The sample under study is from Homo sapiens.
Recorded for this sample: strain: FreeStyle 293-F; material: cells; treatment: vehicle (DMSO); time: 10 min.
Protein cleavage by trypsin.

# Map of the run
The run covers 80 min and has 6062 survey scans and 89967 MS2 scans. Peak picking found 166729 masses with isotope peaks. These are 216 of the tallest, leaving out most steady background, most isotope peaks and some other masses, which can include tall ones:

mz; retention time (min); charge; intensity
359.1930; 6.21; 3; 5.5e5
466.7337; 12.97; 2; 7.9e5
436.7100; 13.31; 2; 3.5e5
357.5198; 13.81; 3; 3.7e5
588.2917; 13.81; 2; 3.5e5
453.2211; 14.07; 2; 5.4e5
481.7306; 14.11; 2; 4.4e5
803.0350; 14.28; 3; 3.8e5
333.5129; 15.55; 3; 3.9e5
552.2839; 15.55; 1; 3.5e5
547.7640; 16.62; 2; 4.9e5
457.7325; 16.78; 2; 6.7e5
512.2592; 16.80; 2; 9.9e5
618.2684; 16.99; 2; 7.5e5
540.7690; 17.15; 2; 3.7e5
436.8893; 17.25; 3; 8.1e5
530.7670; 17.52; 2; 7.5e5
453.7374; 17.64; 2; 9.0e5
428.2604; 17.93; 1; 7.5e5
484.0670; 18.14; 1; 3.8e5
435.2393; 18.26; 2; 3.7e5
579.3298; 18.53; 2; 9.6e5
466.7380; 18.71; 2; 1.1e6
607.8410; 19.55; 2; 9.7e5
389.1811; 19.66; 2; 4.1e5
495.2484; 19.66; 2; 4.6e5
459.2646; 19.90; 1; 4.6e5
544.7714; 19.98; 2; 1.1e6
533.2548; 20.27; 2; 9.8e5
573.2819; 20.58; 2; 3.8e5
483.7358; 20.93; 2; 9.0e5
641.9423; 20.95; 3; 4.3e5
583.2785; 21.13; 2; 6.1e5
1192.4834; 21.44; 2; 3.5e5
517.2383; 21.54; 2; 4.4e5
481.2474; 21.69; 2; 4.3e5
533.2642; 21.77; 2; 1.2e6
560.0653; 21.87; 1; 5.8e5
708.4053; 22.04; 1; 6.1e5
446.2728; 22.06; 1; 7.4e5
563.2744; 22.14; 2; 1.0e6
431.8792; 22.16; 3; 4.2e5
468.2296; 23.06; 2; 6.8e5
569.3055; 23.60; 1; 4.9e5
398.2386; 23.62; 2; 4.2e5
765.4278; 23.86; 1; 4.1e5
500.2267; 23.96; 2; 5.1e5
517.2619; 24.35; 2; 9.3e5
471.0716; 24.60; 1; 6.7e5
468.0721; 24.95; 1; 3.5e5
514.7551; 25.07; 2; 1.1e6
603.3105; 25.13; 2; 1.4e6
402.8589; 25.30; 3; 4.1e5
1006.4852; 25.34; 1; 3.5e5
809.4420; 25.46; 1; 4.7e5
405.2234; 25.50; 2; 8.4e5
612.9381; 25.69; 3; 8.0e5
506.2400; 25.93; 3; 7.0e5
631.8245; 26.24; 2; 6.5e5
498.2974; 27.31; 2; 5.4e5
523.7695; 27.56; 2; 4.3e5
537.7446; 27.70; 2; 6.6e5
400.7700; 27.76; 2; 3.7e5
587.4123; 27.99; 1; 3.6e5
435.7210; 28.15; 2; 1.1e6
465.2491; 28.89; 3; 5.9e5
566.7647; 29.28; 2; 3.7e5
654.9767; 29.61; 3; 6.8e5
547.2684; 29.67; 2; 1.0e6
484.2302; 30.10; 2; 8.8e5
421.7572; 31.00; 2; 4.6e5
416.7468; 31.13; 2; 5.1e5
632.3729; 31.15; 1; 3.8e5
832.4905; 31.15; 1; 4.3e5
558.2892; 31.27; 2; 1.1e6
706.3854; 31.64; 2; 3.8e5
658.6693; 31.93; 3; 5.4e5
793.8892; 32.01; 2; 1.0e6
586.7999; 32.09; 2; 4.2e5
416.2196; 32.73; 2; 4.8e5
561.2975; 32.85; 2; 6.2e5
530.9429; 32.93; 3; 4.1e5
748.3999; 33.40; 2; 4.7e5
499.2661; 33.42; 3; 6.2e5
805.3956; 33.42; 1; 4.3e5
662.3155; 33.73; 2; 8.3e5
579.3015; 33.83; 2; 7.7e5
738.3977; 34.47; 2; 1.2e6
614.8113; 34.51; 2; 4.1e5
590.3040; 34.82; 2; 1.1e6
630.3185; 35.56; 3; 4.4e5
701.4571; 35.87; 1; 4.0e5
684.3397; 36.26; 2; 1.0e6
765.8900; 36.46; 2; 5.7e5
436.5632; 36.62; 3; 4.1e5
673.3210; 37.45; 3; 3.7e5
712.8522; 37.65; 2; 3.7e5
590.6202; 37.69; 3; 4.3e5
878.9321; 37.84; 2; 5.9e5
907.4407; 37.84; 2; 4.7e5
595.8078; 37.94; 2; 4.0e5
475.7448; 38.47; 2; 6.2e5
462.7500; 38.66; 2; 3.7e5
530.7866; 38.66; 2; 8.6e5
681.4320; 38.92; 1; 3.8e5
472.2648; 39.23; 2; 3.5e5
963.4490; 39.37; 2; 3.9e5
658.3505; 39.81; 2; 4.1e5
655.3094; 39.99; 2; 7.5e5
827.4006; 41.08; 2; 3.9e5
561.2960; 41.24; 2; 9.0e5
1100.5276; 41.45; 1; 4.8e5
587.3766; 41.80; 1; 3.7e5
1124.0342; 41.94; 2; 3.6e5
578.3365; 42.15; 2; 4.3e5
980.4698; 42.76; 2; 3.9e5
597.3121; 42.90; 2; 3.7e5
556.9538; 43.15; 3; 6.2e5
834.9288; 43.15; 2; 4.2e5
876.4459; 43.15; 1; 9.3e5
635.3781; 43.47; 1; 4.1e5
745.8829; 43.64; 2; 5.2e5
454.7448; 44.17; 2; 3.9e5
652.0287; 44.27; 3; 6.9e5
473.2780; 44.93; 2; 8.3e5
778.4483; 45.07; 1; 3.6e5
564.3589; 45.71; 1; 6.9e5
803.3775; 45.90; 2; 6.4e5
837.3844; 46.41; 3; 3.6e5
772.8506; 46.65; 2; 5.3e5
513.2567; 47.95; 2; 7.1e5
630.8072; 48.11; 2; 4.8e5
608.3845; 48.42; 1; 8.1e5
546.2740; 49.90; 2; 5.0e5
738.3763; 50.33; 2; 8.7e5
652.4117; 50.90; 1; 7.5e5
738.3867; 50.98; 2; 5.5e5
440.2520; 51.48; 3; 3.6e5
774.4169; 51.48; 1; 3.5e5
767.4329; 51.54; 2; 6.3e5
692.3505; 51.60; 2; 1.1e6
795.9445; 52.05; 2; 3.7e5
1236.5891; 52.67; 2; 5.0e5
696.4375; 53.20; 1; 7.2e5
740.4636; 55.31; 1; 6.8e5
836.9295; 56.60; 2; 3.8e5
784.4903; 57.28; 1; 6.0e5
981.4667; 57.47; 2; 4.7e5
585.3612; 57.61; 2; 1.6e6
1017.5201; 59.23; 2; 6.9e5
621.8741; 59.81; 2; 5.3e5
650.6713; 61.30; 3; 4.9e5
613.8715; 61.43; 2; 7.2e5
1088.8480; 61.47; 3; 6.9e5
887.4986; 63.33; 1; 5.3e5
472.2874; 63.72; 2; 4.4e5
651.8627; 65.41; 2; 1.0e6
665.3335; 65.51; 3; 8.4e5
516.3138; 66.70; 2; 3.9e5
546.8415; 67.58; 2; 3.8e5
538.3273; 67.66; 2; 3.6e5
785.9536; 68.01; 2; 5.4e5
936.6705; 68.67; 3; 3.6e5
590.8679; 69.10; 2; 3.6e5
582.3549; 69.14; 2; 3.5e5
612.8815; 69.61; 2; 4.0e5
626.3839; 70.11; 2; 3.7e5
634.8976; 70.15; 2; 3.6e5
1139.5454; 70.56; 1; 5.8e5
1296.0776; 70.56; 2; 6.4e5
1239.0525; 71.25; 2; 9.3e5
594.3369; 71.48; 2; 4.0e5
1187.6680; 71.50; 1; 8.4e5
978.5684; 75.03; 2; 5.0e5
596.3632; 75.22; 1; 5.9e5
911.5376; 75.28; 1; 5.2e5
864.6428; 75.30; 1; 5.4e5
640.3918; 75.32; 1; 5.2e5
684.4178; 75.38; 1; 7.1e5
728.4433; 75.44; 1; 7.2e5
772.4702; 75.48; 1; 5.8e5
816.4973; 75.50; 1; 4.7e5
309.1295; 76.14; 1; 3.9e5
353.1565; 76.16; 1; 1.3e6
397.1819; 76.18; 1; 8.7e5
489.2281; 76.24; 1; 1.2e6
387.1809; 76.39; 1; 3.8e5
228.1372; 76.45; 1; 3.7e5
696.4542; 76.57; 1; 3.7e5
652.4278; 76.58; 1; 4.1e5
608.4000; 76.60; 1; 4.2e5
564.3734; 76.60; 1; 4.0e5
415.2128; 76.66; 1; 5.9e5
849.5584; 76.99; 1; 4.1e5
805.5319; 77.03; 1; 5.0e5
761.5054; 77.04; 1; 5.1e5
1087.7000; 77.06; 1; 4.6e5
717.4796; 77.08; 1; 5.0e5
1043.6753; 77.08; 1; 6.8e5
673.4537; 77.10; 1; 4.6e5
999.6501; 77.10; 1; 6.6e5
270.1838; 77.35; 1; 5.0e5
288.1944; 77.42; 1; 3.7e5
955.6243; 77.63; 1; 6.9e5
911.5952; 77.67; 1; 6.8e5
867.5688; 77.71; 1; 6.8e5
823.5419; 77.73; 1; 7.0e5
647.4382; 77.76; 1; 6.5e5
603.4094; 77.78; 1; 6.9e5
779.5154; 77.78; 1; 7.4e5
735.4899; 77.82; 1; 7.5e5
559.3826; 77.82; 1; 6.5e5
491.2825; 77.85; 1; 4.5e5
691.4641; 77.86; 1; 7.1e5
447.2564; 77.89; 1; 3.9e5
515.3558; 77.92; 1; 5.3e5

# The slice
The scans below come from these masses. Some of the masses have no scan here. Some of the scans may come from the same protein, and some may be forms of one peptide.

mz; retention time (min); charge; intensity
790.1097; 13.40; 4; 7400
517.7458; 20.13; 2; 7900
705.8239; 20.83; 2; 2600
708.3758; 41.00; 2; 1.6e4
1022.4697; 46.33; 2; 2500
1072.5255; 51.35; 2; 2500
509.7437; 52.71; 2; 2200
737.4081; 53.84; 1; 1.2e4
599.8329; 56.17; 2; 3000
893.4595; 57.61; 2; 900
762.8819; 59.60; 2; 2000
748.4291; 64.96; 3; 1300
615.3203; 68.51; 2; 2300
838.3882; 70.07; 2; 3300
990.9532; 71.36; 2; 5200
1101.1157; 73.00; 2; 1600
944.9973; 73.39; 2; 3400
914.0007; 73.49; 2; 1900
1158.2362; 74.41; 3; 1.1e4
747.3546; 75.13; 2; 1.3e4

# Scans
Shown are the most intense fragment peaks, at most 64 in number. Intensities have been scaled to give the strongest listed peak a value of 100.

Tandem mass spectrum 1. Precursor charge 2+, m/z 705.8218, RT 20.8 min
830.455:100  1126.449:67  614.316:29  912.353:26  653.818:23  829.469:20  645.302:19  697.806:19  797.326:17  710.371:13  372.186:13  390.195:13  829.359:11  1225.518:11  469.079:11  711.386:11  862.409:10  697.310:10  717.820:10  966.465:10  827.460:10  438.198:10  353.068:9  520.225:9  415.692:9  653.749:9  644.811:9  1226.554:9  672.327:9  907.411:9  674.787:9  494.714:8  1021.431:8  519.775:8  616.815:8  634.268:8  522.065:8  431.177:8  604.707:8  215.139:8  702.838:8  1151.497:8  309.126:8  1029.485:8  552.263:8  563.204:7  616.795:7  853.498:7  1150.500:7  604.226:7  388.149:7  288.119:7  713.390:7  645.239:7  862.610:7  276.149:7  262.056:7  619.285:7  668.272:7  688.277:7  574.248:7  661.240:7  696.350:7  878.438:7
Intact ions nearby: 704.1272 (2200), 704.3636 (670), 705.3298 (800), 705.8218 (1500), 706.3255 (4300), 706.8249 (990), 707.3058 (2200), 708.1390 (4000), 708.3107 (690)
Best match: [Carbamidomethyl]-KVDVDEYDENK (70%); K[Carbamidomethyl]VDVDEYDENK (15%)
The peaks do not settle the modification site.
Source protein: Actin-related protein 2/3 complex subunit 5 (ARPC5, O15511)
Interpreted peaks, assuming the first: 390.195: y(3) | 797.326: y(6) | 912.353: y(7) | 1126.449: y(9) | 1225.518: y(10) | 614.316: b(5) | 372.186: b(6)++ | 1021.431: b(8) | 1150.500: b(9) | 697.310: precursor-NH3++ | 1151.497: b(9) 13C

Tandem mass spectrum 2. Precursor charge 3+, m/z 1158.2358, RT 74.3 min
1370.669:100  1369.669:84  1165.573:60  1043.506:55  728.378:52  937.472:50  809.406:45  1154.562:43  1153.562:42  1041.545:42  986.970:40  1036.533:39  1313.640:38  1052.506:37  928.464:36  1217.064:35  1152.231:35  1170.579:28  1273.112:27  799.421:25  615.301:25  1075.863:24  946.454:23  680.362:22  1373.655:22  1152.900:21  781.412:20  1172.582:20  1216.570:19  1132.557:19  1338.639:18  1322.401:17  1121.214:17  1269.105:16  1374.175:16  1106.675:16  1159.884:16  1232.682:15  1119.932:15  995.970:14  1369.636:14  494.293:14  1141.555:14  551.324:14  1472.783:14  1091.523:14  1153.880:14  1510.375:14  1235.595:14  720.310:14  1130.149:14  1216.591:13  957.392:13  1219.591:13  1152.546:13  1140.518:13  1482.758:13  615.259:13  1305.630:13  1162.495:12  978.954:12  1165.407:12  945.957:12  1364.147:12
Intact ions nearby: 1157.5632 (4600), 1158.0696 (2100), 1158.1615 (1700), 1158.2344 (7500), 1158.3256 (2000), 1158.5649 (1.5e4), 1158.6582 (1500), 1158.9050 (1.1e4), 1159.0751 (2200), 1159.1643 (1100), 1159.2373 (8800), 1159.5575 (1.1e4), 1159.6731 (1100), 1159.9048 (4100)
Best match: no reliable match

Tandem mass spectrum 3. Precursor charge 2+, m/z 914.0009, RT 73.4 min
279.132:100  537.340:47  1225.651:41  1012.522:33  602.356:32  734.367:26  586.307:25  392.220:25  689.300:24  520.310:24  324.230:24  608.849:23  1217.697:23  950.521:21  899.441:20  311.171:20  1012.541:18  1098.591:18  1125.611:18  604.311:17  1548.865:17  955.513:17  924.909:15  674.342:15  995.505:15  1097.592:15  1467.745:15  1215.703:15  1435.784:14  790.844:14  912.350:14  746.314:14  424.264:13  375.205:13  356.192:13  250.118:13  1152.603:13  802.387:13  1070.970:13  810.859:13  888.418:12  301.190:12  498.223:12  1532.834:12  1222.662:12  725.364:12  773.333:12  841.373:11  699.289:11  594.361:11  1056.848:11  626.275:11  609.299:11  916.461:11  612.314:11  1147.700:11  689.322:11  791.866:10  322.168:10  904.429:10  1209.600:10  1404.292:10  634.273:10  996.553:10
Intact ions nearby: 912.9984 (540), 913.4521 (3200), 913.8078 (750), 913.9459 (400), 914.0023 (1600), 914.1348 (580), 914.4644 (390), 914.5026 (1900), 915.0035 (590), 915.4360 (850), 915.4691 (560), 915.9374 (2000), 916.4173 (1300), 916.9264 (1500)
Best match: VNPILGPQMFQPILPY (99%)
Source protein: Importin-11 (IPO11, Q9UI26)
Interpreted peaks: 279.132: y(2) | 392.220: y(3) | 602.356: y(5) | 311.171: b(3) | 537.340: b(5) | 594.361: b(6) | 950.521: b(9) | 1097.592: b(10) | 1225.651: b(11) | 1435.784: b(13) | 1548.865: b(14) | 520.310: b(5)-NH3 | 324.230: PIL internal | 1098.591: b(10) 13C

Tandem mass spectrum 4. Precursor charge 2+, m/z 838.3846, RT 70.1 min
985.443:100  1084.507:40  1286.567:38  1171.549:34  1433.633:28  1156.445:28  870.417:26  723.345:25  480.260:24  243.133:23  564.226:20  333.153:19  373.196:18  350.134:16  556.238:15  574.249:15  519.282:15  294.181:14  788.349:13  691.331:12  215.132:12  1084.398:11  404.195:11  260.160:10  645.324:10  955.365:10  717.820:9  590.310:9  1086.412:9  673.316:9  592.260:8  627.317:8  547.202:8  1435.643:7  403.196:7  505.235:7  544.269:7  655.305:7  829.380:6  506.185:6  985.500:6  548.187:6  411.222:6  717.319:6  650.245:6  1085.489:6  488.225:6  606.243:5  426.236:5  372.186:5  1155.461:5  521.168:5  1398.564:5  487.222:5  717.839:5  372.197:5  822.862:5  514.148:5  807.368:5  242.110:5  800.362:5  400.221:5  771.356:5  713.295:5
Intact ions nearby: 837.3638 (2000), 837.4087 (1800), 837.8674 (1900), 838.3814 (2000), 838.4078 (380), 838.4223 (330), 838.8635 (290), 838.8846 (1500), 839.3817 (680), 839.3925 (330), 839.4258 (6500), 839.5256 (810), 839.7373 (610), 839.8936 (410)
Best match: ELFDSVDFDQWFK (99%)
Source protein: Importin-11 (IPO11, Q9UI26)
Interpreted peaks: 294.181: y(2) | 480.260: y(3) | 723.345: y(5) | 870.417: y(6) | 985.443: y(7) | 1084.507: y(8) | 1171.549: y(9) | 1286.567: y(10) | 1433.633: y(11) | 717.319: y(11)++ | 243.133: b(2) | 505.235: b(4) | 592.260: b(5) | 691.331: b(6) | 590.310: y(4)-H2O | 372.197: b(3)-H2O | 487.222: b(4)-H2O | 574.249: b(5)-H2O | 673.316: b(6)-H2O | 788.349: b(7)-H2O | 829.380: precursor-H2O++ | 350.134: FDS internal | 506.185: DFDQ internal | 717.820: y(11)++ 13C

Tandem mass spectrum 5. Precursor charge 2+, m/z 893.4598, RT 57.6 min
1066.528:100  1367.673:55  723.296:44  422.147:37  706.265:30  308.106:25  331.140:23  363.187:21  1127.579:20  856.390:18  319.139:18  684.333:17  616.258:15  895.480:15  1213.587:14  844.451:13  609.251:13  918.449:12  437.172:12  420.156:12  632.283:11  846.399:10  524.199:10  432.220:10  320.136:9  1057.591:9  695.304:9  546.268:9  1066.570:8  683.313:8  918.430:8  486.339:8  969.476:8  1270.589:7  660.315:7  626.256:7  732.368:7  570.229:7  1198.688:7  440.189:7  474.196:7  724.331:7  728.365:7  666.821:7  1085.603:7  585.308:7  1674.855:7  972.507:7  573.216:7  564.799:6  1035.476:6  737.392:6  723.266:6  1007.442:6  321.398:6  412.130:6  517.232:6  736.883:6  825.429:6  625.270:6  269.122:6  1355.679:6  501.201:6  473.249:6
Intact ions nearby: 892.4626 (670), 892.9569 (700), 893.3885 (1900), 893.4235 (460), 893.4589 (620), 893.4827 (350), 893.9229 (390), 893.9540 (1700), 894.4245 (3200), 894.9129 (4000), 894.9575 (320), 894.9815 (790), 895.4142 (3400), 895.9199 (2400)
Best match: EAIC[Carbamidomethyl]NLLQDQDLVVR (90%)
Source protein: Importin-11 (IPO11, Q9UI26)
Interpreted peaks: 486.339: y(4) | 844.451: y(7) | 972.507: y(8) | 1085.603: y(9) | 1198.688: y(10) | 736.883: y(12)++ | 474.196: b(4) | 728.365: y(12)-NH3++ | 570.229: b(5)-H2O | 683.313: b(6)-H2O

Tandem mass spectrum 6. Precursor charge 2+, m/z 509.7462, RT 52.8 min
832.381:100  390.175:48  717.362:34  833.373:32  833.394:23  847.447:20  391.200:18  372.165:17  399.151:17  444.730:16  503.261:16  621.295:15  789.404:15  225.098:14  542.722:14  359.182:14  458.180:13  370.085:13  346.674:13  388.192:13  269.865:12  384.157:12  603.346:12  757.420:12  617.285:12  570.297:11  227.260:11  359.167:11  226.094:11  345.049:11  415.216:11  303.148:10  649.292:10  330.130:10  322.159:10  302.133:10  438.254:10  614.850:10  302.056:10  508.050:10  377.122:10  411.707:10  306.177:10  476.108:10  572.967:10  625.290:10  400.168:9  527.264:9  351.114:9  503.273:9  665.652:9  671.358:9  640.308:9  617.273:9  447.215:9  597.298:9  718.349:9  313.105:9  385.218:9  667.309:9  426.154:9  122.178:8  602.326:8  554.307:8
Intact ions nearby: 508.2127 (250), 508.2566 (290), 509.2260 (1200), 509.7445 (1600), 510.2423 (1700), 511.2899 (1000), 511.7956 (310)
Best match: SVDDVLSHF (99%)
Source protein: Dynein axonemal assembly factor 5 (DNAAF5, Q86Y56)
Interpreted peaks: 303.148: y(2) | 390.175: y(3) | 503.261: y(4) | 602.326: y(5) | 717.362: y(6) | 359.182: y(6)++ | 832.381: y(7) | 302.133: b(3) | 372.165: y(3)-H2O | 399.151: b(4)-H2O | 330.130: VDD internal | 415.216: DVLS internal

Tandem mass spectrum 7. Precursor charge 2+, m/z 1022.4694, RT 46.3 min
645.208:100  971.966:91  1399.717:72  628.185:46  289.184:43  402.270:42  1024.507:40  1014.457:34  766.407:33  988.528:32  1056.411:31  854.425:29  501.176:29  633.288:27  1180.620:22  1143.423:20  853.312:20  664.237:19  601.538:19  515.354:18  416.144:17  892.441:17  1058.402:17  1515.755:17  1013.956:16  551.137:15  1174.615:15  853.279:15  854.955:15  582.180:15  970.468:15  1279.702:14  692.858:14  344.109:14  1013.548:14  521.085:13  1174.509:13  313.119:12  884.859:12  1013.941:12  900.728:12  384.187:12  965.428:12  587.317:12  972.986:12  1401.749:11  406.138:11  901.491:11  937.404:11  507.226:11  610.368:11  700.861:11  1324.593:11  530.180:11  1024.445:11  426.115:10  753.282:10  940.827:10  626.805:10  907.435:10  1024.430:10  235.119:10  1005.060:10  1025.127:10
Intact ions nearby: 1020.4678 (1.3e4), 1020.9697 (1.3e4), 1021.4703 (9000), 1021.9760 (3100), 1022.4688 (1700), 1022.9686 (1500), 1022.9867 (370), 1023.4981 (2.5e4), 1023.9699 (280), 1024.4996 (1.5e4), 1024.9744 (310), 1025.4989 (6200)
Best match: DDANNDPQWSEEQLIAAK (99%)
Source protein: Bifunctional phosphoribosylaminoimidazole carboxylase/phosphoribosylaminoimidazole succinocarboxamide synthetase (PAICS, P22234)
Interpreted peaks: 289.184: y(3) | 402.270: y(4) | 515.354: y(5) | 901.491: y(8) | 988.528: y(9) | 1174.615: y(10) | 1399.717: y(12) | 907.435: y(16)++ | 416.144: b(4) | 530.180: b(5) | 645.208: b(6) | 1056.411: b(9) | 1143.423: b(10) | 628.185: b(6)-NH3 | 853.312: b(8)-NH3 | 1013.956: precursor-NH3++ | 1014.457: precursor-NH3++ 13C

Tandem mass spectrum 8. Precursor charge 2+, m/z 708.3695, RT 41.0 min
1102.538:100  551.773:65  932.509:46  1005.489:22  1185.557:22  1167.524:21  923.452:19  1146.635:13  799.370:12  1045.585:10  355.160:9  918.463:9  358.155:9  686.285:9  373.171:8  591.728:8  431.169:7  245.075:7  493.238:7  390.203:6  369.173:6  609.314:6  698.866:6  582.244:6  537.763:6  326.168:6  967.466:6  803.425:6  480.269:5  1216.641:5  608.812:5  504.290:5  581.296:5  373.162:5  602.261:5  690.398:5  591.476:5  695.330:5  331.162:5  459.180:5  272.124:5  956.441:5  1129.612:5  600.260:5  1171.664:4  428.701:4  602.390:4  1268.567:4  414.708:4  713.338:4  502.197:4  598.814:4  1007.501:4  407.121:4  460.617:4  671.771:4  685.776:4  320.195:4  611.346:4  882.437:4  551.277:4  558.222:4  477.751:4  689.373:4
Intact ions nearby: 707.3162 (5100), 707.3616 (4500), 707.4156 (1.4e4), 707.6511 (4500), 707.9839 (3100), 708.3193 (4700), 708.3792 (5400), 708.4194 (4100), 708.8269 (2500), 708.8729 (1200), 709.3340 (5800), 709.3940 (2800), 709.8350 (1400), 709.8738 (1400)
Best match: SLLPSDNSVIQDK (99%)
Source protein: Importin-11 (IPO11, Q9UI26)
Interpreted peaks: 390.203: y(3) | 689.373: y(6) | 803.425: y(7) | 918.463: y(8) | 1005.489: y(9) | 1102.538: y(10) | 551.773: y(10)++ | 373.171: y(3)-NH3 | 600.260: PSDNSV internal

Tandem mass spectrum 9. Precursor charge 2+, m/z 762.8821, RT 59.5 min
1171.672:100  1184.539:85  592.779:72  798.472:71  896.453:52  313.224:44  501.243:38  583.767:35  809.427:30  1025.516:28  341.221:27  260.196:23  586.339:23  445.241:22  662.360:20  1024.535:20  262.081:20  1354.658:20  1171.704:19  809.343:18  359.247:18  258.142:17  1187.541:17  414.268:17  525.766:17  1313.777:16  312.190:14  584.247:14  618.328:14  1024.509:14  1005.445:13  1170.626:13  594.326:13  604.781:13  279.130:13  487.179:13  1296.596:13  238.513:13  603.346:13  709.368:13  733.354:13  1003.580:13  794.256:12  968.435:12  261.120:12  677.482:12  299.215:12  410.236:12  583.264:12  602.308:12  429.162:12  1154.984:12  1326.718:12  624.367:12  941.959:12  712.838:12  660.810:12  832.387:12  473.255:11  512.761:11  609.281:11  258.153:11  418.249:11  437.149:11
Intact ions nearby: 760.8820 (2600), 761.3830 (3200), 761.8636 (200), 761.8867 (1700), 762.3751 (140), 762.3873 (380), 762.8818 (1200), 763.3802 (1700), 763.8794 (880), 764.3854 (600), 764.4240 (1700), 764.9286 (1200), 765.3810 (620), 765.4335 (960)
Best match: AVGLC[Carbamidomethyl]QSFC[Carbamidomethyl]ELLK (99%)
Source protein: Importin-11 (IPO11, Q9UI26)
Interpreted peaks: 260.196: y(2) | 662.360: y(5) | 809.427: y(6) | 896.453: y(7) | 1024.509: y(8) | 512.761: y(8)++ | 1184.539: y(9) | 592.779: y(9)++ | 1354.658: y(11) | 341.221: b(4) | 501.243: b(5) | 583.767: y(9)-H2O++ | 1005.445: b(9)-H2O | 313.224: a(4) | 473.255: a(5) | 437.149: FC[Carbamidomethyl]E internal

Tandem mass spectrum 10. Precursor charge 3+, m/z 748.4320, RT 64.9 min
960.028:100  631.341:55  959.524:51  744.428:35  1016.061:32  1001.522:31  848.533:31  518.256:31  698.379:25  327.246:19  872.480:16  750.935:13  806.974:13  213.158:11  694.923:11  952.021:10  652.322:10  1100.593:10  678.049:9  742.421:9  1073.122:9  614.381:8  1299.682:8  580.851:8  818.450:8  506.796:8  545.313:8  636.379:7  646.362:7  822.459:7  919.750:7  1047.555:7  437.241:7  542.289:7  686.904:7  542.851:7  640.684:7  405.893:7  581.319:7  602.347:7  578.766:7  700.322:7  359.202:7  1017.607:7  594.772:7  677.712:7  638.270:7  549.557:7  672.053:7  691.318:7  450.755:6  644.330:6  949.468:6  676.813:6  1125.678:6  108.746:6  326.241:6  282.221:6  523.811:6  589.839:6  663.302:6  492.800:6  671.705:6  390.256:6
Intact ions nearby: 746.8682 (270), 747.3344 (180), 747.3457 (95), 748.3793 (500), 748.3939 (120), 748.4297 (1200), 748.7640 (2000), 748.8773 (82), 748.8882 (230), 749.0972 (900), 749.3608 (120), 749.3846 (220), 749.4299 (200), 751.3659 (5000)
Best match: VLLPTRPAPPTVEQILEDVR (90%)
Source protein: UPF0449 protein C19orf25 (C19orf25, Q9UFG5)
Interpreted peaks: 518.256: y(4) | 631.341: y(5) | 744.428: y(6) | 872.480: y(7) | 1001.522: y(8) | 1100.593: y(9) | 698.379: y(12)++ | 959.524: y(17)++ | 1016.061: y(18)++ | 677.712: y(18)+++ | 213.158: b(2) | 326.241: b(3) | 848.533: b(8) | 806.974: b(15)++ | 542.289: y(9)-NH3++ | 1125.678: b(11)-H2O | 742.421: precursor-H2O+++ | 678.049: y(18)+++ 13C | 960.028: y(17)++ 13C

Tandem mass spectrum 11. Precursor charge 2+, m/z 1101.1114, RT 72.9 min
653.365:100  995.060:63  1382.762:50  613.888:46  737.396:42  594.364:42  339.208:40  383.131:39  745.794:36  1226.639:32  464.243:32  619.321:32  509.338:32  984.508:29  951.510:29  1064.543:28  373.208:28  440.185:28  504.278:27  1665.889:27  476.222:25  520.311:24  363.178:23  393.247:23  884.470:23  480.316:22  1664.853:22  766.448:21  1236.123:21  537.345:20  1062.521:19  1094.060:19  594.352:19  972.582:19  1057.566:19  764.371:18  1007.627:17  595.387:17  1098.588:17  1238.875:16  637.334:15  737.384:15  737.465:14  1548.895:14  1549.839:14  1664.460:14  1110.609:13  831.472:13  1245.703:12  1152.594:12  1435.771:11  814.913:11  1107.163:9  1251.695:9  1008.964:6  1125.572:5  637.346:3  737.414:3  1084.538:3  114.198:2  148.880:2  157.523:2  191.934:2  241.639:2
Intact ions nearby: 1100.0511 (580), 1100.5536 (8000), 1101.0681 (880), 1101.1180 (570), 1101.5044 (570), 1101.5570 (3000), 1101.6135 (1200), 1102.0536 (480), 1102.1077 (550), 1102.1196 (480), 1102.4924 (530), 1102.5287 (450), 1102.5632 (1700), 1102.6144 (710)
Compared with scan 3, this peptide measures about 374.22 Da heavier. Shared peaks include scan 3's b(5), b(6) and b(13). Moved by the same mass: scan 3's y(2) to 653.365 (y(5) here), y(3) to 766.448 (y(6) here).
Best match: VNPILGPQMFQPILPYVFK (90%)
Source protein: Importin-11 (IPO11, Q9UI26)
Interpreted peaks: 393.247: y(3) | 653.365: y(5) | 766.448: y(6) | 1251.695: y(10) | 1382.762: y(11) | 537.345: b(5) | 594.364: b(6) | 1435.771: b(13) | 520.311: b(5)-NH3

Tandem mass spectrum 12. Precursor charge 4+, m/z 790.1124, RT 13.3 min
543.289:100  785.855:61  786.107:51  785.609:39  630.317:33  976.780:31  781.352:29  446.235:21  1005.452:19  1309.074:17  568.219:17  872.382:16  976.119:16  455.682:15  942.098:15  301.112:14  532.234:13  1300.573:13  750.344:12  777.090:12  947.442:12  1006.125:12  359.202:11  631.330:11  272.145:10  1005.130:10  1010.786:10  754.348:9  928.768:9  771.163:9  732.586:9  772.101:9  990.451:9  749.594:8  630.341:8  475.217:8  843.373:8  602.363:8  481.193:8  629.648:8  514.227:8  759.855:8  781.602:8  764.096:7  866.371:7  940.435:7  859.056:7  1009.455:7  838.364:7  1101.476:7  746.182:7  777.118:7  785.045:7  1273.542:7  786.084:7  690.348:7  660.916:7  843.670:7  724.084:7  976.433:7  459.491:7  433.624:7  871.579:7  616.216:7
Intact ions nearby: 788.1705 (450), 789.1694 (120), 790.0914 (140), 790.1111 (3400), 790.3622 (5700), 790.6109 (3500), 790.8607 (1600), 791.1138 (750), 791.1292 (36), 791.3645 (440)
Best match: no confident match

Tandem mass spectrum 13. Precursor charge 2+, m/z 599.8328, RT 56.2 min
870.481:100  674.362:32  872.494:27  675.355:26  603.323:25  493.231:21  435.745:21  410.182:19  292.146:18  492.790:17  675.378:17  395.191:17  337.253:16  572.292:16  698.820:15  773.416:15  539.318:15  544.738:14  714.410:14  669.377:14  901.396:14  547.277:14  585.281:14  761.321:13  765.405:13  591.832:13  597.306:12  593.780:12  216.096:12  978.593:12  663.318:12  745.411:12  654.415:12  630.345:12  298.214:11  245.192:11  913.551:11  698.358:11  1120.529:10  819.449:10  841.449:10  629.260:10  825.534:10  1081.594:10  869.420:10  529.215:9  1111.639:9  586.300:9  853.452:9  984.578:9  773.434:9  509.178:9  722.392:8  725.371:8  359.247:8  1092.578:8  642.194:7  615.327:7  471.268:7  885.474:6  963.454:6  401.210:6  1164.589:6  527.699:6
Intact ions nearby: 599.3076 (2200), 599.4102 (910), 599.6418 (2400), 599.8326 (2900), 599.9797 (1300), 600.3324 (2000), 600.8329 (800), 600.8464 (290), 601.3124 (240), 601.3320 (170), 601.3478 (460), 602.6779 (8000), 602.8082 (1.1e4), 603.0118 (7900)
Best match: SGALPVAWLER (99%)
Source protein: GPI-anchor transamidase component GPAA1 (GPAA1, O43292)
Interpreted peaks: 603.323: y(4) | 674.362: y(5) | 773.434: y(6) | 870.481: y(7) | 435.745: y(7)++ | 1111.639: y(10) | 216.096: b(3) | 586.300: y(4)-NH3 | 853.452: y(7)-NH3

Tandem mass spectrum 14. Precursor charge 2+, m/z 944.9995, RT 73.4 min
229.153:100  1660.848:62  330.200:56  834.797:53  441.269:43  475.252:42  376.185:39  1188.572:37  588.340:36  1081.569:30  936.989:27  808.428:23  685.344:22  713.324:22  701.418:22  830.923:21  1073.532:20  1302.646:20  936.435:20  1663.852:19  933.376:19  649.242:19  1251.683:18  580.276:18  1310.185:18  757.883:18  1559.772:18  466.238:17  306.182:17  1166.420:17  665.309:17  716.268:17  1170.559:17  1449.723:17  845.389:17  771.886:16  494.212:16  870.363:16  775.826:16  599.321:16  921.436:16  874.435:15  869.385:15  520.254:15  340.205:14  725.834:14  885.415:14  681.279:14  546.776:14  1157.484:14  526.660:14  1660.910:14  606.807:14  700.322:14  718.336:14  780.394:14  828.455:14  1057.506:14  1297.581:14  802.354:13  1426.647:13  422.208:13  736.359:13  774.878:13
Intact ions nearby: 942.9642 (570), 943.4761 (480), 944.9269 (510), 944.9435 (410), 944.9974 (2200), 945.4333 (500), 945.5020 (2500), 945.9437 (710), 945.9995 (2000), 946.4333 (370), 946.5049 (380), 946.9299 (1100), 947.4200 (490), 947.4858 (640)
Best match: VLLDFLDQHPFSFTPL (80%)
Source protein: Importin-11 (IPO11, Q9UI26), if the peptide is right
Interpreted peaks: 229.153: y(2) | 330.200: y(3) | 808.428: y(7) | 1073.532: y(9) | 1188.572: y(10) | 441.269: b(4) | 588.340: b(5) | 701.418: b(6) | 1081.569: b(9) | 1559.772: b(13) | 780.394: b(13)++ | 1660.848: b(14) | 830.923: b(14)++ | 1170.559: y(10)-H2O | 771.886: b(13)-NH3++ | 376.185: LDF internal | 580.276: PFSFT internal

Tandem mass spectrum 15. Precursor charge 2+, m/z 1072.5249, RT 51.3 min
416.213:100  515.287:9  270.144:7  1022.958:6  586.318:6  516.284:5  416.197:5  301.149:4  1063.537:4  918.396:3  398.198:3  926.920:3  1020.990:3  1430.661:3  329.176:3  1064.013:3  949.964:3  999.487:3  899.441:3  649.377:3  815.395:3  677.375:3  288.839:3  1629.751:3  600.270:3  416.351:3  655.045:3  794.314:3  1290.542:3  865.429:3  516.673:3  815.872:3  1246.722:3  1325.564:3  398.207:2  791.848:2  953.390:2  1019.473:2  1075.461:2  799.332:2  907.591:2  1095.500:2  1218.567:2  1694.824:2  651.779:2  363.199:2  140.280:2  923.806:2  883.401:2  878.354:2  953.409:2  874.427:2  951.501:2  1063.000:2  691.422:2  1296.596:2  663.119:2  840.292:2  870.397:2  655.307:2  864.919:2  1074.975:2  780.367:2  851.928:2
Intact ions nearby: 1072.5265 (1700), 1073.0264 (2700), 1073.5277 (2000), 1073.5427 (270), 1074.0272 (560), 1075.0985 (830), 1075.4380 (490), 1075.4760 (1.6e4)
Best match: SATYC[Carbamidomethyl]EQLLQHVQAVPATQ (90%)
Source protein: Dynein axonemal assembly factor 5 (DNAAF5, Q86Y56)
Interpreted peaks: 416.213: y(4) | 515.287: y(5) | 586.318: y(6) | 953.409: b(8) | 1430.661: b(12) | 1629.751: b(14) | 815.395: b(14)++ | 864.919: b(15)++ | 999.487: b(18)++ | 301.149: y(3)-H2O | 398.207: y(4)-H2O | 1063.537: precursor-H2O++ | 1064.013: precursor-NH3++ | 270.144: PAT internal

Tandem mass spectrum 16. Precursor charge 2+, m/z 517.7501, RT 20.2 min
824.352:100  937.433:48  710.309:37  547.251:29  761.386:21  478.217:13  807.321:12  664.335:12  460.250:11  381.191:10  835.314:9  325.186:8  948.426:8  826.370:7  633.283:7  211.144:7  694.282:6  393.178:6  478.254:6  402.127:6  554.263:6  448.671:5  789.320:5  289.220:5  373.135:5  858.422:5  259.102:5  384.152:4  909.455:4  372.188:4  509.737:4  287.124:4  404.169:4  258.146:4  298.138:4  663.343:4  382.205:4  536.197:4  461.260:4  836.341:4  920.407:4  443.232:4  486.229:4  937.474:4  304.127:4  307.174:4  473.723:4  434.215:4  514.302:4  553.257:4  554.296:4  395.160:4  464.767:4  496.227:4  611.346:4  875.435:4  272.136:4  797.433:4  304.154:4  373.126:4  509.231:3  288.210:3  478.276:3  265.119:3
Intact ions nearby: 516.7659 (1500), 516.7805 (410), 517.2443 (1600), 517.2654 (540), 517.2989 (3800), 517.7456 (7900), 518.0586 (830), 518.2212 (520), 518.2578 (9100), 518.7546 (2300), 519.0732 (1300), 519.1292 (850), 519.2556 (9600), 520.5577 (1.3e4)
Best match: PLNYEENR (98%)
Source protein: Desmocollin-3 (DSC3, Q14574), a common contaminant
Interpreted peaks: 547.251: y(4) | 710.309: y(5) | 824.352: y(6) | 937.433: y(7) | 211.144: b(2) | 325.186: b(3) | 272.136: y(2)-NH3 | 265.119: y(4)-H2O++ | 807.321: y(6)-NH3 | 404.169: y(6)-NH3++ | 920.407: y(7)-NH3 | 307.174: b(3)-H2O | 509.231: precursor-NH3++ | 373.135: EEN internal | 536.197: NYEE internal | 509.737: precursor-NH3++ 13C

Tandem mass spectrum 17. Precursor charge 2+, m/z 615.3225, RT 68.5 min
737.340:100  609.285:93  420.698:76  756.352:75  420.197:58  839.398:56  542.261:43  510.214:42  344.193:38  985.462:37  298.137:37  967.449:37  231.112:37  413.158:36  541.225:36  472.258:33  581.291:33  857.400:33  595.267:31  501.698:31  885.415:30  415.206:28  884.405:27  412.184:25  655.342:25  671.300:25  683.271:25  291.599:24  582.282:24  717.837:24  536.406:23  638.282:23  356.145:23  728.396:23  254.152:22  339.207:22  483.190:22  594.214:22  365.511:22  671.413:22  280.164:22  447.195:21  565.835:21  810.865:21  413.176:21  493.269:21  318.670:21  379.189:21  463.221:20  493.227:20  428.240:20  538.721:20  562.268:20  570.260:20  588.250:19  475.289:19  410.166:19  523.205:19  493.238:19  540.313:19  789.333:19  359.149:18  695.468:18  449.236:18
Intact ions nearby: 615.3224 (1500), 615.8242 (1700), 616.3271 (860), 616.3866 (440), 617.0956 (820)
Best match: GAPAEDPVFTIL (80%)
Source protein: UPF0449 protein C19orf25 (C19orf25, Q9UFG5), if the peptide is right
Interpreted peaks: 541.225: b(6) | 638.282: b(7) | 737.340: b(8) | 884.405: b(9) | 985.462: b(10) | 475.289: y(4)-H2O | 671.413: y(6)-H2O | 523.205: b(6)-H2O | 967.449: b(10)-H2O | 885.415: b(9) 13C

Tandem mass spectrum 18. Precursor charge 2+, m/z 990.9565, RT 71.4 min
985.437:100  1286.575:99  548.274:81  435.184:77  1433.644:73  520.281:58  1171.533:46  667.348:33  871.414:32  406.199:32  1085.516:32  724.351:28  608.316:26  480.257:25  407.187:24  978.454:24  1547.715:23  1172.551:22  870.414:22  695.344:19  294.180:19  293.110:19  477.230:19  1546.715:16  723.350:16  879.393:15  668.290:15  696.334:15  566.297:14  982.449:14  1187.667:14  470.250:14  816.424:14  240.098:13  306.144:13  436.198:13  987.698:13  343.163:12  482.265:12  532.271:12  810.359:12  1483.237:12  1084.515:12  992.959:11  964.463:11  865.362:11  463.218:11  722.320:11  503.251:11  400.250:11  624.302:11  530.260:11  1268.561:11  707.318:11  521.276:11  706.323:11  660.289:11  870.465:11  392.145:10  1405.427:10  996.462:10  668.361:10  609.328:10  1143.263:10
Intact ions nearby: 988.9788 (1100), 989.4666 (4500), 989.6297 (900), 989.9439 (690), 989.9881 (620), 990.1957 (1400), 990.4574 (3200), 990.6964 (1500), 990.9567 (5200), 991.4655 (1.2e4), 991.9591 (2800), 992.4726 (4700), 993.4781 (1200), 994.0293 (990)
Compared with scan 4, the neutral mass is about 305.14 Da heavier. Recurring here: scan 4's y(3), y(5), y(6), y(7), y(8), y(9), y(10) and y(11). Shifted by that mass: that scan's b(2) to 548.274 (b(5) here), b(6) to 996.462 (b(9) here).
Best match: AAYELFDSVDFDQWFK (99%)
Source protein: Importin-11 (IPO11, Q9UI26)
Interpreted peaks: 294.180: y(2) | 480.257: y(3) | 608.316: y(4) | 723.350: y(5) | 870.414: y(6) | 985.437: y(7) | 1084.515: y(8) | 1171.533: y(9) | 1286.575: y(10) | 1433.644: y(11) | 1546.715: y(12) | 306.144: b(3) | 435.184: b(4) | 548.274: b(5) | 695.344: b(6) | 810.359: b(7) | 996.462: b(9) | 706.323: y(5)-NH3 | 1268.561: y(10)-H2O | 530.260: b(5)-H2O | 879.393: b(8)-H2O | 978.454: b(9)-H2O | 982.449: precursor-NH3++ | 293.110: YE internal | 406.199: YEL internal | 463.218: LFDS internal | 477.230: AYEL internal | 1547.715: y(12) 13C

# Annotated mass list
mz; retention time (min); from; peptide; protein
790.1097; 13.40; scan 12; unassigned; -
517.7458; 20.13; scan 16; PLNYEENR; DSC3, a contaminant
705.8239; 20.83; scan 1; [Carbamidomethyl]-KVDVDEYDENK (site uncertain); ARPC5
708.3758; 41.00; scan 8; SLLPSDNSVIQDK; IPO11
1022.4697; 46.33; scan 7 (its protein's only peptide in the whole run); DDANNDPQWSEEQLIAAK; PAICS (rests on one peptide)
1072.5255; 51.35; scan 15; SATYC[Carbamidomethyl]EQLLQHVQAVPATQ; DNAAF5
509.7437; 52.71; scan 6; SVDDVLSHF; DNAAF5
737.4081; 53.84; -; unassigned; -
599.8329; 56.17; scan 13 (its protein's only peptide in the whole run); SGALPVAWLER; GPAA1 (rests on one peptide)
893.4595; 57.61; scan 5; EAIC[Carbamidomethyl]NLLQDQDLVVR; IPO11
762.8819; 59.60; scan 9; AVGLC[Carbamidomethyl]QSFC[Carbamidomethyl]ELLK; IPO11
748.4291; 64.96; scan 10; VLLPTRPAPPTVEQILEDVR; C19orf25
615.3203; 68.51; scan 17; GAPAEDPVFTIL (uncertain); C19orf25, if the peptide is right
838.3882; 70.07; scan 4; ELFDSVDFDQWFK; IPO11
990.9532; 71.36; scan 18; AAYELFDSVDFDQWFK; IPO11
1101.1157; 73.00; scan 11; VNPILGPQMFQPILPYVFK; IPO11
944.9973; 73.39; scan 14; VLLDFLDQHPFSFTPL (uncertain); IPO11, if the peptide is right
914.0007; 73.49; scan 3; VNPILGPQMFQPILPY; IPO11
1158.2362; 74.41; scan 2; unassigned; -
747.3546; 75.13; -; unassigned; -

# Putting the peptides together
- Scans 3, 4, 5, 8, 9, 11 and 18: 7 peptides of Importin-11 (IPO11, Q9UI26). These scans cover residues 460-475, 518-532, 726-738, 758-776 and 854-866 of its 975 residues. Scan 14 may belong here too.
- Scans 6 and 15: 2 peptides of Dynein axonemal assembly factor 5 (DNAAF5, Q86Y56). These scans cover residues 242-250 and 837-855 of its 855 residues.